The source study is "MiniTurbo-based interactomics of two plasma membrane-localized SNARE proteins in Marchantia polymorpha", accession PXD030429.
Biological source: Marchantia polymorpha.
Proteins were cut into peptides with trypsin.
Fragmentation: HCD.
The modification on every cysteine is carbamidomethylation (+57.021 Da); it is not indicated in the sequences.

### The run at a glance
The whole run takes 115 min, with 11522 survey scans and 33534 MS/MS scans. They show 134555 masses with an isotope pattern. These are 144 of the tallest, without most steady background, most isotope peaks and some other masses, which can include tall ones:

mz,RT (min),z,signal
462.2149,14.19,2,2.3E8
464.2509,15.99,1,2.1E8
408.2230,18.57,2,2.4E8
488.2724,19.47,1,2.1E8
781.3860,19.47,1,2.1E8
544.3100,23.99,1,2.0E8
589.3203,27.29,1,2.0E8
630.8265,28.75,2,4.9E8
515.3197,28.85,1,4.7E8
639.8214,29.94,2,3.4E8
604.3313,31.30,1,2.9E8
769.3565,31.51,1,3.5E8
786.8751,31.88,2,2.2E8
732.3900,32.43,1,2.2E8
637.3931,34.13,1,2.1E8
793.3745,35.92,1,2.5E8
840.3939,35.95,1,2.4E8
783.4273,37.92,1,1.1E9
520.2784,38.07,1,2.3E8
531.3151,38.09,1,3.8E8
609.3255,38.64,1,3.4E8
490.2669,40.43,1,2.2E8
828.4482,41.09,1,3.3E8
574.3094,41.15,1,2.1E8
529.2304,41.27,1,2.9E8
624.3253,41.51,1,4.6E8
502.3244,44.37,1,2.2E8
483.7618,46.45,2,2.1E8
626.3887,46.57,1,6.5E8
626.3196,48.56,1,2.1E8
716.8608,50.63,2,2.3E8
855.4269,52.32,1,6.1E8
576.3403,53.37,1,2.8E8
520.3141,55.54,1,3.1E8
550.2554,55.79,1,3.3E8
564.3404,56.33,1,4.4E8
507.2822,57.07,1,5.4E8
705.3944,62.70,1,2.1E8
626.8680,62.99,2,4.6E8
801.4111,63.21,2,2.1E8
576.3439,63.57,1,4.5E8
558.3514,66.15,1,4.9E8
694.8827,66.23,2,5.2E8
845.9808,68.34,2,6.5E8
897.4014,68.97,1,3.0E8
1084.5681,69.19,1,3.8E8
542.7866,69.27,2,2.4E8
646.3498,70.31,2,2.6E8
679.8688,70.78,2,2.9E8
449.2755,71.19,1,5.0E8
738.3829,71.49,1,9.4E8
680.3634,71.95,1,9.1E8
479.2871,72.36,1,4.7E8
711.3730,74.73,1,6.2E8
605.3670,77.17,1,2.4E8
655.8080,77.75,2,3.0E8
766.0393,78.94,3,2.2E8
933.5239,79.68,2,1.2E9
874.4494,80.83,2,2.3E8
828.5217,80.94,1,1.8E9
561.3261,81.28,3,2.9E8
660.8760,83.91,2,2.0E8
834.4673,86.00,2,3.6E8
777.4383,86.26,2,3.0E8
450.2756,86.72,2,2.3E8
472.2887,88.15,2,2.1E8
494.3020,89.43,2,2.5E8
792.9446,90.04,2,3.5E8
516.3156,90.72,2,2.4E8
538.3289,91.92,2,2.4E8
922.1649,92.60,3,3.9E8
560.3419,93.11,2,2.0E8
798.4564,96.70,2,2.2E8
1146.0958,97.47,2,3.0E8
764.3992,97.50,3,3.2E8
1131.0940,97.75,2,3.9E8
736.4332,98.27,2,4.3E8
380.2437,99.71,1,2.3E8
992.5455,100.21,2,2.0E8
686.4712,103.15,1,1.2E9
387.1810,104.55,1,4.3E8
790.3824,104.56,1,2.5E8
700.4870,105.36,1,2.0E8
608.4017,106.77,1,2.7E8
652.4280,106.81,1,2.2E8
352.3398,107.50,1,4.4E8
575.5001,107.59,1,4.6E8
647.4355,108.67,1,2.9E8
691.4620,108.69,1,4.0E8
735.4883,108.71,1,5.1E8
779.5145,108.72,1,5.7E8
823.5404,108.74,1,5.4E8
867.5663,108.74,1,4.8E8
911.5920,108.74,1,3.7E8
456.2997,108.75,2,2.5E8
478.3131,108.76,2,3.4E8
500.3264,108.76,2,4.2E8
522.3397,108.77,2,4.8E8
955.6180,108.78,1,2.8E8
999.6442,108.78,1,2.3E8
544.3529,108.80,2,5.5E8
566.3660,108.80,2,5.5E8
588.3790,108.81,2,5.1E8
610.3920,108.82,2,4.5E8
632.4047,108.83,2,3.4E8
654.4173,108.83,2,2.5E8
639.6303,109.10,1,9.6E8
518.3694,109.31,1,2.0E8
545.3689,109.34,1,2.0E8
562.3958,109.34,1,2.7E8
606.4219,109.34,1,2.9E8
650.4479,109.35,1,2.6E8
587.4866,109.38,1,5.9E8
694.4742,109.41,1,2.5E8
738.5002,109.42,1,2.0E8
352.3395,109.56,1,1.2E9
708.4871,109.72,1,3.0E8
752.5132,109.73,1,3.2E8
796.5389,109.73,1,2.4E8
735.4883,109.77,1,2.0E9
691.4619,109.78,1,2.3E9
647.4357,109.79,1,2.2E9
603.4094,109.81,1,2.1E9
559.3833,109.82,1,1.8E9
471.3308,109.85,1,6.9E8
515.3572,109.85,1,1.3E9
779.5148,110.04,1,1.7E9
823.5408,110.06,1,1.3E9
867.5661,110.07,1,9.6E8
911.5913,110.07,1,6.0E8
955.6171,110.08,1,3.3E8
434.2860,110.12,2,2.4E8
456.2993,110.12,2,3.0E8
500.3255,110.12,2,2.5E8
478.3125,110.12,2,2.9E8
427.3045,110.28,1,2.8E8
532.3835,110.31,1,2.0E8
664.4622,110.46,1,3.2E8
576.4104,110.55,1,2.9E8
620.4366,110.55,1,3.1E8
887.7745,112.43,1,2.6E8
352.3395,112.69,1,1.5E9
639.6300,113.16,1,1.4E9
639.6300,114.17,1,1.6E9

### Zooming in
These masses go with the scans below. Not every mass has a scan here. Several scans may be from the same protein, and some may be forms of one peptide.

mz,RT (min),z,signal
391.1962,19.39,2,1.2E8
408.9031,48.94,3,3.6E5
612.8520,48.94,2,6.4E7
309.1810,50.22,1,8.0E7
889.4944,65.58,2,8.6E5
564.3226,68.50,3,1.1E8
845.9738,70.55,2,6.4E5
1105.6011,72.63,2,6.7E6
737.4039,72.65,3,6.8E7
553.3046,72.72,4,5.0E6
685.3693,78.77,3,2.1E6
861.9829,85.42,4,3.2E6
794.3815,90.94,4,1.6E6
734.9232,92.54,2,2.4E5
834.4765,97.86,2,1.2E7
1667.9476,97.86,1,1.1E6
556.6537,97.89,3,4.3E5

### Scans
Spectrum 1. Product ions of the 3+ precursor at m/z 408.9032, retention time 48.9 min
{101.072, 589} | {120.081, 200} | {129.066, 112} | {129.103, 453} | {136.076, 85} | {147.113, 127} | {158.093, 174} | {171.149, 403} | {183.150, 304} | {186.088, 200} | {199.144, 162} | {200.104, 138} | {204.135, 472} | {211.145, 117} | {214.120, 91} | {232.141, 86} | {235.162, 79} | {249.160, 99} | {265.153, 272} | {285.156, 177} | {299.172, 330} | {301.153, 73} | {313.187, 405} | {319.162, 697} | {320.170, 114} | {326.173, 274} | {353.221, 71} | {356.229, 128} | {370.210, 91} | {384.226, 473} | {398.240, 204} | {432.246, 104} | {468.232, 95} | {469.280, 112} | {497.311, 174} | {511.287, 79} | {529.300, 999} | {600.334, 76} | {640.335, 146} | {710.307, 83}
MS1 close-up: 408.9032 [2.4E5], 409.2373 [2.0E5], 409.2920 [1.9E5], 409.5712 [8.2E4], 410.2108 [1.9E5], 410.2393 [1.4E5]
Assigned peaks: y1 +K = 147.113 | y2 +G = 204.135 | y3 +D = 319.162 | y4 +I = 432.246 | y5 +P = 529.300 | y5++ = 265.153 | b2 +VV = 199.144 | b3 +N = 313.187 | b4 +A = 384.226 | b5 +L = 497.311 | y1-H2O = 129.103 | y3-H2O = 301.153 | y5-H2O = 511.287 | y6-NH3 = 640.335 | a2 = 171.149 | a4 = 356.229 | internal NA-CO = 158.093 | internal PI-CO = 183.150 | internal NA = 186.088 | internal AQ = 200.104 | internal PI = 211.145 | internal VN = 214.120 | internal VNA = 285.156 | internal NAL = 299.172 | internal PID = 326.173 | internal NALA = 370.210 | internal VNAL = 398.240 | imm. Q = 101.072
Sequence: VVNALAQPIDGK, 99%
Source protein: ATP synthase subunit alpha, chloroplastic (atpA, P06283)

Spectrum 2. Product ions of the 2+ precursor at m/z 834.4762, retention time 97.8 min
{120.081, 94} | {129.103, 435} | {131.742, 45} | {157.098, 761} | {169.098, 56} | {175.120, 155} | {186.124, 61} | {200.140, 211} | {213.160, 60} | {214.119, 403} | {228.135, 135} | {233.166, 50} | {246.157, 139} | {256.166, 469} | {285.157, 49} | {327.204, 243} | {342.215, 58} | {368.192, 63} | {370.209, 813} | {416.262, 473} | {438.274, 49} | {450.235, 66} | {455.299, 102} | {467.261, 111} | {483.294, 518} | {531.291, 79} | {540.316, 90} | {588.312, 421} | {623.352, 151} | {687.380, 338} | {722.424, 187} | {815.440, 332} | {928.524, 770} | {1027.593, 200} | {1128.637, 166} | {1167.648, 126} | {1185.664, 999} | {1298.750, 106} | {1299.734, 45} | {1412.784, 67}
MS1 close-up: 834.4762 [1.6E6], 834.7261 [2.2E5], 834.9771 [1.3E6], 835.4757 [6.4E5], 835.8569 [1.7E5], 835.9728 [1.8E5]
Assigned peaks: y1 +R = 175.120 | y2 +A = 246.157 | y4 +GI = 416.262 | y5 +D = 531.291 | y6 +G = 588.312 | y7 +V = 687.380 | y8 +Q = 815.440 | y9 +L = 928.524 | y10 +V = 1027.593 | y11 +T = 1128.637 | y12 +G = 1185.664 | y13 +I = 1298.750 | y14 +N = 1412.784 | b1 +(carb)-I = 157.098 | b2 +V = 256.166 | b3 +N = 370.209 | b4 +I = 483.294 | b5 +G = 540.316 | y12-H2O = 1167.648 | b6-H2O = 623.352 | b7-H2O = 722.424 | a1 = 129.103 | a3 = 342.215 | a4 = 455.299 | internal VN-CO = 186.124 | internal NI-CO = 200.140 | internal VL = 213.160 | internal VN = 214.119 | internal NI = 228.135 | internal NIG = 285.157 | internal VNI = 327.204
Sequence: (carb)-IVNIGTVLQVGDGIAR, 90%
Source protein: ATP synthase subunit alpha, chloroplastic (atpA, P06283)

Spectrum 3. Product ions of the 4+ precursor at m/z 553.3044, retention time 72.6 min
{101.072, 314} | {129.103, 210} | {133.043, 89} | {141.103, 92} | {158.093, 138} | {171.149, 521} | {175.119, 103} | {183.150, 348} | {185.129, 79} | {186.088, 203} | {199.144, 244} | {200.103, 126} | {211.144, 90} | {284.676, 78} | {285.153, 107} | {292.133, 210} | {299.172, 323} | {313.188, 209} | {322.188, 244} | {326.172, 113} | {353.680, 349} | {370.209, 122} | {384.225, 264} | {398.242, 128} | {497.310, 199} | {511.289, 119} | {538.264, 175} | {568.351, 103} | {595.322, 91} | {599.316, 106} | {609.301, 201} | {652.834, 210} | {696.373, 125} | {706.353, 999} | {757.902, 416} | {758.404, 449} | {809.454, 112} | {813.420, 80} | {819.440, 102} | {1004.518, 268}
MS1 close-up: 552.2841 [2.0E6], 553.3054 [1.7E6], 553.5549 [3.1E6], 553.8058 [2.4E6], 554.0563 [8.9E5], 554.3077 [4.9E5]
Compared with scan 1, the neutral mass is about 985.50 Da heavier. Recurring here: that scan's b2, b3, b4 and b5. Moved by the same mass, divided by the ion's charge: scan 1's y5++ to 757.902 (y14++ here).
Assigned peaks: y1 +R = 175.119 | y2 +F = 322.188 | y4 +SE = 538.264 | y5 +A = 609.301 | y6 +P = 706.353 | y6++ = 353.680 | y7 +I = 819.440 | y9 +GQ = 1004.518 | y11++ +GK = 595.322 | y12++ +D = 652.834 | y14++ +PI = 757.902 | b2 +VV = 199.144 | b3 +N = 313.188 | b4 +A = 384.225 | b5 +L = 497.310 | b6 +A = 568.351 | y1-NH3 = 158.093 | y15-NH3++ = 813.420 | a2 = 171.149 | internal PI-CO = 183.150 | internal AL = 185.129 | internal NA = 186.088 | internal AQ = 200.103 | internal PI = 211.144 | internal NAL = 299.172 | internal PID = 326.172 | internal NALA = 370.209 | internal VNAL = 398.242 | internal PIDGK = 511.289 | imm. Q = 101.072 | y14++ iso1 = 758.404
Sequence: VVNALAQPIDGKGQIPASEFR, 99%
Source protein: ATP synthase subunit alpha, chloroplastic (atpA, P06283)

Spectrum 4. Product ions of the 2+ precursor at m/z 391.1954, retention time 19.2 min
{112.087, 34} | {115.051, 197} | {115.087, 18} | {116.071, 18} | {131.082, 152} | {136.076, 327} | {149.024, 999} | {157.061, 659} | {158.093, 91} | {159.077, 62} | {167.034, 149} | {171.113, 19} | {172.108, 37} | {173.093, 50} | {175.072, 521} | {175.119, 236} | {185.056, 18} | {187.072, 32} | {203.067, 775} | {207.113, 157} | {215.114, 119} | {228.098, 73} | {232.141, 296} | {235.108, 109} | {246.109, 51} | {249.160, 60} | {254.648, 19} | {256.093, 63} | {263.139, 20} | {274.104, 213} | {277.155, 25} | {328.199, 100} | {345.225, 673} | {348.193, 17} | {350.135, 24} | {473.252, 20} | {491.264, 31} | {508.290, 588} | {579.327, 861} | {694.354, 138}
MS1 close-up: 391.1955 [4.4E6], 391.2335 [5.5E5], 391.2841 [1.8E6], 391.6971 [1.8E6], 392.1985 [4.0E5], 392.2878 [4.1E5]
Assigned peaks: y1 +R = 175.119 | y2 +G = 232.141 | y3 +L = 345.225 | y4 +Y = 508.290 | y4++ = 254.648 | y5 +A = 579.327 | y6 +D = 694.354 | b2 +SD = 203.067 | b3 +A = 274.104 | y1-NH3 = 158.093 | y2-NH3 = 215.114 | y3-NH3 = 328.199 | y4-NH3 = 491.264 | b2-H2O = 185.056 | b3-H2O = 256.093 | a2 = 175.072 | a3 = 246.109 | internal DA-CO = 159.077 | internal LG = 171.113 | internal DA = 187.072 | internal AY-CO = 207.113 | internal AY = 235.108 | internal YL-CO = 249.160 | internal YL = 277.155 | internal AYL = 348.193 | internal DAY = 350.135 | imm. R-NH3 = 112.087 | imm. Y = 136.076
Sequence: SDAYLGR, 99%
Source protein: ATP synthase subunit alpha, chloroplastic (atpA, P06283)

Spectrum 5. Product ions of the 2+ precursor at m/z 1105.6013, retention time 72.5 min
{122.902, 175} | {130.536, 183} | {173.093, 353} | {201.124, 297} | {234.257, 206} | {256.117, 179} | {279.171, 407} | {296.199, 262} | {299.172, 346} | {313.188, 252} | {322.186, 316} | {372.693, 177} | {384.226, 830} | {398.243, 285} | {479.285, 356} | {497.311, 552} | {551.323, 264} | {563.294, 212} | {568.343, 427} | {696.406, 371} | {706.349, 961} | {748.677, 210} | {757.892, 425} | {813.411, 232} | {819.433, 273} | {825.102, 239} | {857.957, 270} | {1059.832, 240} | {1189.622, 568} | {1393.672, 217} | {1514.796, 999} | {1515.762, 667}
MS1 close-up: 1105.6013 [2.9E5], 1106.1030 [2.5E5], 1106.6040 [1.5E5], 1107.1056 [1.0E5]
Same neutral mass as scan 3, at another charge and at about the same time. Recurring here: that scan's b3, b4, b5, b6, y2, y6, y7 and y14++.
Assigned peaks: y2 +FR = 322.186 | y6 = 706.349 | y7 +I = 819.433 | y11 = 1189.622 | y14 +PID = 1514.796 | y14++ = 757.892 | b3 +VVN = 313.188 | b4 +A = 384.226 | b5 +L = 497.311 | b6 +A = 568.343 | b7 +Q = 696.406 | y15-NH3++ = 813.411 | b6-NH3 = 551.323 | internal NAL = 299.172
Sequence: VVNALAQPIDGKGQIPASEFR, 90%
Source protein: ATP synthase subunit alpha, chloroplastic (atpA, P06283)

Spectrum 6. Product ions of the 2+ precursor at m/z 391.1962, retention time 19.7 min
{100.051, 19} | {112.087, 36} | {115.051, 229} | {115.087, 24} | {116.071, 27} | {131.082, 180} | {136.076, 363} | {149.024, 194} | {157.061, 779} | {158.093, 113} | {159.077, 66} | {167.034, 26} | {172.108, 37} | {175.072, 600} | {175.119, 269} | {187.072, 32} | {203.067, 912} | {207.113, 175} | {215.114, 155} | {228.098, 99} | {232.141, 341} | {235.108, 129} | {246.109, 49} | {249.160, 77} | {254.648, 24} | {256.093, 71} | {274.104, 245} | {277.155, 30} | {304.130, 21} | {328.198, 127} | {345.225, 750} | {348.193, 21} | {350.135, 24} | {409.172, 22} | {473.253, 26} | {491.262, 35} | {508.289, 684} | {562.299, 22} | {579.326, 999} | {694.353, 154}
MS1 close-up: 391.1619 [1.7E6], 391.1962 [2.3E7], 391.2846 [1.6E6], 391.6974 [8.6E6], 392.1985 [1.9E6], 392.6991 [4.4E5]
Same precursor as scan 4. Shared peaks include scan 4's b3, y1, y2, y3, y4, y4++, y5 and y6.
Assigned peaks: y1 +R = 175.119 | y2 +G = 232.141 | y3 +L = 345.225 | y4 +Y = 508.289 | y4++ = 254.648 | y5 +A = 579.326 | y6 +D = 694.353 | b2 +SD = 203.067 | b3 +A = 274.104 | y1-NH3 = 158.093 | y2-NH3 = 215.114 | y3-NH3 = 328.198 | y4-NH3 = 491.262 | y5-NH3 = 562.299 | b3-H2O = 256.093 | a2 = 175.072 | a3 = 246.109 | internal DA-CO = 159.077 | internal DA = 187.072 | internal AY-CO = 207.113 | internal AY = 235.108 | internal YL-CO = 249.160 | internal YL = 277.155 | internal AYL = 348.193 | internal DAY = 350.135 | imm. R-NH3 = 112.087 | imm. Y = 136.076
Sequence: SDAYLGR, 99%
Source protein: ATP synthase subunit alpha, chloroplastic (atpA, P06283)

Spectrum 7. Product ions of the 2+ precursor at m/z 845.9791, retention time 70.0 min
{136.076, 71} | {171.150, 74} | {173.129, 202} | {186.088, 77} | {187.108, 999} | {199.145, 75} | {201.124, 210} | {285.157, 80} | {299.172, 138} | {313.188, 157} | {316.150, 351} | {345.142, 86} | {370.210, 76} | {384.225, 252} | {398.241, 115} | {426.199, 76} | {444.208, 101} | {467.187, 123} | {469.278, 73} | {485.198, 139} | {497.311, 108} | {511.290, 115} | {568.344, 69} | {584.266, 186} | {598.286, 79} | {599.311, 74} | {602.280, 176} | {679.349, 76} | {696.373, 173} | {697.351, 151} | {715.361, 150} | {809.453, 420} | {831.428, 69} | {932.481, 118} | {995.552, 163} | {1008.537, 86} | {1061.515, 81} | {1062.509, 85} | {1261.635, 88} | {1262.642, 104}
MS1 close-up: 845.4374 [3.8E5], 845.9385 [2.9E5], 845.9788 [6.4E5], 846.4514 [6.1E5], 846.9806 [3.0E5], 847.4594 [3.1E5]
Relative to scan 1, this peptide measures about 466.26 Da heavier. The peaks in common include that scan's b2, b3, b4 and b5. Shifted by that mass: scan 1's y5 to 995.552 (y10 here).
Assigned peaks: y2 +PA = 187.108 | y10 = 995.552 | b2 +VV = 199.145 | b3 +N = 313.188 | b4 +A = 384.225 | b5 +L = 497.311 | b6 +A = 568.344 | a2 = 171.150 | internal VNA = 285.157 | internal NAL = 299.172 | internal NALA = 370.210 | internal VNAL = 398.241 | internal PIDGK = 511.290
Sequence: VVNALAQPIDGKGQIPA, 99%
Source protein: ATP synthase subunit alpha, chloroplastic (atpA, P06283)

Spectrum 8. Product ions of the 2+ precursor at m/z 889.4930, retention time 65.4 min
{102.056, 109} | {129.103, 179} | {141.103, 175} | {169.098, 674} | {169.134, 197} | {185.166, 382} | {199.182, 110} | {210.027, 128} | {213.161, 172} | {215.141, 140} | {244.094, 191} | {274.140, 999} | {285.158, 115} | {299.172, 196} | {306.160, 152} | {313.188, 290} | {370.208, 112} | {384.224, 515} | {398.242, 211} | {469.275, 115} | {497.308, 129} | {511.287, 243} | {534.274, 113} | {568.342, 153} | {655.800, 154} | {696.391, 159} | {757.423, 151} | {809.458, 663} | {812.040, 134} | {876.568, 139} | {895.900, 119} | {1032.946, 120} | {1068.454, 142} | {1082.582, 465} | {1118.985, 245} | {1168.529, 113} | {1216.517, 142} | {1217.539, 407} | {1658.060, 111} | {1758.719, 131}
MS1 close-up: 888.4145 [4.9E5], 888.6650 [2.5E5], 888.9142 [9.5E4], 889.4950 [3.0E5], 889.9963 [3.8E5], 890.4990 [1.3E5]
Compared with scan 7, the neutral mass is about 87.03 Da heavier. Recurring here: scan 7's b3, b4, b5 and b6. Moved by the same mass: that scan's y2 to 274.140 (y3 here), y10 to 1082.582 (y11 here).
Assigned peaks: y3 +PAS = 274.140 | y8 = 757.423 | y11 +PID = 1082.582 | b3 +VVN = 313.188 | b4 +A = 384.224 | b5 +L = 497.308 | b6 +A = 568.342 | internal VNA = 285.158 | internal NAL = 299.172 | internal NALA = 370.208 | internal VNAL = 398.242 | internal PIDGK = 511.287
Sequence: VVNALAQPIDGKGQIPAS, 90%
Source protein: ATP synthase subunit alpha, chloroplastic (atpA, P06283)

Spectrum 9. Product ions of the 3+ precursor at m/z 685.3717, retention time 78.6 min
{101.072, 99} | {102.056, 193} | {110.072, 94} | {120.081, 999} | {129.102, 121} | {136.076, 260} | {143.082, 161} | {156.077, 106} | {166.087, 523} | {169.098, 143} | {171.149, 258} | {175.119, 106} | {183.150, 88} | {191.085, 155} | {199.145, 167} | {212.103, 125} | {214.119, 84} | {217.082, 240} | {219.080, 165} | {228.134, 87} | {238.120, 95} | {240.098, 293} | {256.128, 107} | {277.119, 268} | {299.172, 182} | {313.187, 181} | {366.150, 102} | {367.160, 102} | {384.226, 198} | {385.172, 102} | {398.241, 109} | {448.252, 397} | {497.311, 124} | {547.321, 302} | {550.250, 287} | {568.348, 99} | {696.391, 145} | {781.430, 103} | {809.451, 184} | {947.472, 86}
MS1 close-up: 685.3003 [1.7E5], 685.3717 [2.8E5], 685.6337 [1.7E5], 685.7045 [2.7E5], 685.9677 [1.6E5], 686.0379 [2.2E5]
Against scan 5, the neutral mass is about 156.09 Da lighter. Recurring here: scan 5's b3, b4, b5 and b6. Moved by the same mass: scan 5's y2 to 166.087 (y1 here), y6 to 550.250 (y5 here).
Assigned peaks: y1 +F = 166.087 | y5 = 550.250 | b2 +VV = 199.145 | b3 +N = 313.187 | b4 +A = 384.226 | b5 +L = 497.311 | b6 +A = 568.348 | y2-H2O = 277.119 | a2 = 171.149 | internal PA = 169.098 | internal VN = 214.119 | internal SE = 217.082 | internal PAS-H2O = 238.120 | internal PAS = 256.128 | internal NAL = 299.172 | internal PASE = 385.172 | internal VNAL = 398.241 | imm. Q = 101.072 | imm. E = 102.056 | imm. F = 120.081
Sequence: VVNALAQPIDGKGQIPASEF, 90%
Source protein: ATP synthase subunit alpha, chloroplastic (atpA, P06283)

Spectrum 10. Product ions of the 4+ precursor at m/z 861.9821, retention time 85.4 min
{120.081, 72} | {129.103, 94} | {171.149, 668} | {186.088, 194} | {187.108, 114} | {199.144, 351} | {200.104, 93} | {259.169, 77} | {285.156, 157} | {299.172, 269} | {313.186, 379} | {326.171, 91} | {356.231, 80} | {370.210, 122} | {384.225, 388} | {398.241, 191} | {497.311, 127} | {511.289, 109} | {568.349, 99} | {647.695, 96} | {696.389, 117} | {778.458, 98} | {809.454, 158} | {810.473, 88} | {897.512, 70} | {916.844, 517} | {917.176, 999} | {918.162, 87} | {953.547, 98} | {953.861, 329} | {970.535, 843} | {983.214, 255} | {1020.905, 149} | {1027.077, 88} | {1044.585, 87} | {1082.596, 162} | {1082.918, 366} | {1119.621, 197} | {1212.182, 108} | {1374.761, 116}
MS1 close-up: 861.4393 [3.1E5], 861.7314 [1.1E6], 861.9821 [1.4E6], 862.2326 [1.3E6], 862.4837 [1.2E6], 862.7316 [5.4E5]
Assigned peaks: y9 = 897.512 | y14++ = 778.458 | y18++ = 970.535 | y19++ +I = 1027.077 | y21++ +GQ = 1119.621 | y23++ +GK = 1212.182 | y26++ +PID = 1374.761 | y26+++ = 916.844 | y28+++ +AQ = 983.214 | y29+++ +L = 1020.905 | y30+++ +A = 1044.585 | y31+++ +N = 1082.596 | b2 +VV = 199.144 | b3 +N = 313.186 | b4 +A = 384.225 | b5 +L = 497.311 | b6 +A = 568.349 | b14++ = 696.389 | a2 = 171.149 | a4 = 356.231 | internal NA = 186.088 | internal AQ = 200.104 | internal VNA = 285.156 | internal NAL = 299.172 | internal PID = 326.171 | internal NALA = 370.210 | internal VNAL = 398.241 | internal PIDGK = 511.289 | imm. F = 120.081 | y26+++ iso1 = 917.176
Sequence: VVNALAQPIDGKGQIPASEFRLIESPAPGIISR picked at isotope +1, 90%
Source protein: ATP synthase subunit alpha, chloroplastic (atpA, P06283)

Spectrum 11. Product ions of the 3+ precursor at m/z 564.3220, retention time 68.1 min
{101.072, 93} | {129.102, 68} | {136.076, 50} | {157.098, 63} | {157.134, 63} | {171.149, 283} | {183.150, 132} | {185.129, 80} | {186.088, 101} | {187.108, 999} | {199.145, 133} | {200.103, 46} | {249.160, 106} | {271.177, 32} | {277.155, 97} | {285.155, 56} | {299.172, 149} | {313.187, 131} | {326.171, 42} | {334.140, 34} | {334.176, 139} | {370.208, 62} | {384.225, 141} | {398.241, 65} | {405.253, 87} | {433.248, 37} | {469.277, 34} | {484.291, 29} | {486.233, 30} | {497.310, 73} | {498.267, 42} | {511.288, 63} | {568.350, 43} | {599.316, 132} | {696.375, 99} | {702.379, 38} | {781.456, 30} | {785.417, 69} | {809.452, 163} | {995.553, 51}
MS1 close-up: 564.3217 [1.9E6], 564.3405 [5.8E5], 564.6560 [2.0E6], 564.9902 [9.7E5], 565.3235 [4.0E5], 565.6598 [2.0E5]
The same neutral mass as scan 7, at another charge, but 2 min earlier. Recurring here: that scan's b2, b3, b4, b5, b6, y2 and y10.
Assigned peaks: y2 +PA = 187.108 | y8 = 785.417 | y10 +PI = 995.553 | b2 +VV = 199.145 | b3 +N = 313.187 | b4 +A = 384.225 | b5 +L = 497.310 | b6 +A = 568.350 | a2 = 171.149 | internal AL-CO = 157.134 | internal AL = 185.129 | internal NA = 186.088 | internal AQ = 200.103 | internal VNA = 285.155 | internal NAL = 299.172 | internal PID = 326.171 | internal NALA = 370.208 | internal VNAL = 398.241 | internal PIDGK = 511.288 | imm. Q = 101.072
Sequence: VVNALAQPIDGKGQIPA, 99%
Source protein: ATP synthase subunit alpha, chloroplastic (atpA, P06283)

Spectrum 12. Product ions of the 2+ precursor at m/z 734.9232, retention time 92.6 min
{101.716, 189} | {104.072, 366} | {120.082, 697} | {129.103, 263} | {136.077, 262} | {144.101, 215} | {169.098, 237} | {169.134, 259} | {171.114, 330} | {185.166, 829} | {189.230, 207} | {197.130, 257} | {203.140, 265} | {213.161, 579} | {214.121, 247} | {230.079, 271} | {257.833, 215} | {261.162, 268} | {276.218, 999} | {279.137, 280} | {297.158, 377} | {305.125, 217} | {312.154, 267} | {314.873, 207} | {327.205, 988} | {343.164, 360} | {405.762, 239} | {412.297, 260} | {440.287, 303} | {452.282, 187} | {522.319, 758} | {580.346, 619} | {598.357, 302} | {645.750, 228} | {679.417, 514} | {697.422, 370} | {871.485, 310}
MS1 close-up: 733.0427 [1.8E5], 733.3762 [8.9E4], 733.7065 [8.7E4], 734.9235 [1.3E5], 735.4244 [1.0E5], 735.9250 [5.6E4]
Assigned peaks: y2 +IA = 203.140 | y9 = 871.485 | b2 +IV = 213.161 | b3 +N = 327.205 | b4 +I = 440.287 | b6 +GT = 598.357 | b7 +V = 697.422 | b6-H2O = 580.346 | b7-H2O = 679.417 | a2 = 185.166 | internal GDG = 230.079 | internal GDGI = 343.164
Sequence: IVNIGTVLQVGDGIA, 90%
Source protein: ATP synthase subunit alpha, chloroplastic (atpA, P06283)

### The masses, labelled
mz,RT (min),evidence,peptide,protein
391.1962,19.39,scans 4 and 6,SDAYLGR,atpA
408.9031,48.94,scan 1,VVNALAQPIDGK,atpA
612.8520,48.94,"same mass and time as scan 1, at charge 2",VVNALAQPIDGK,atpA
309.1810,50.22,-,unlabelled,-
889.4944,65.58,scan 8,VVNALAQPIDGKGQIPAS,atpA
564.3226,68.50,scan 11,VVNALAQPIDGKGQIPA,atpA
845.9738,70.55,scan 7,VVNALAQPIDGKGQIPA,atpA
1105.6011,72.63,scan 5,VVNALAQPIDGKGQIPASEFR,atpA
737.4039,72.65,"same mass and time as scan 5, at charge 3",VVNALAQPIDGKGQIPASEFR,atpA
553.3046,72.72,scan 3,VVNALAQPIDGKGQIPASEFR,atpA
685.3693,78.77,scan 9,VVNALAQPIDGKGQIPASEF,atpA
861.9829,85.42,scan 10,VVNALAQPIDGKGQIPASEFRLIESPAPGIISR picked at isotope +1,atpA
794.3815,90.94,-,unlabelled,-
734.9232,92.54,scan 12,IVNIGTVLQVGDGIA,atpA
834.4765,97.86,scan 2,(carb)-IVNIGTVLQVGDGIAR,atpA
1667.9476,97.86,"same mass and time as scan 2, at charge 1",(carb)-IVNIGTVLQVGDGIAR,atpA
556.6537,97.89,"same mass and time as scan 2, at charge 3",(carb)-IVNIGTVLQVGDGIAR,atpA

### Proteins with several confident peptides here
- Scans 1, 2, 3, 4, 5, 6, 7, 8, 9, 10, 11 and 12: 9 peptides of ATP synthase subunit alpha, chloroplastic (atpA, P06283). These scans cover residues 26-41 and 101-140 of its 507 residues.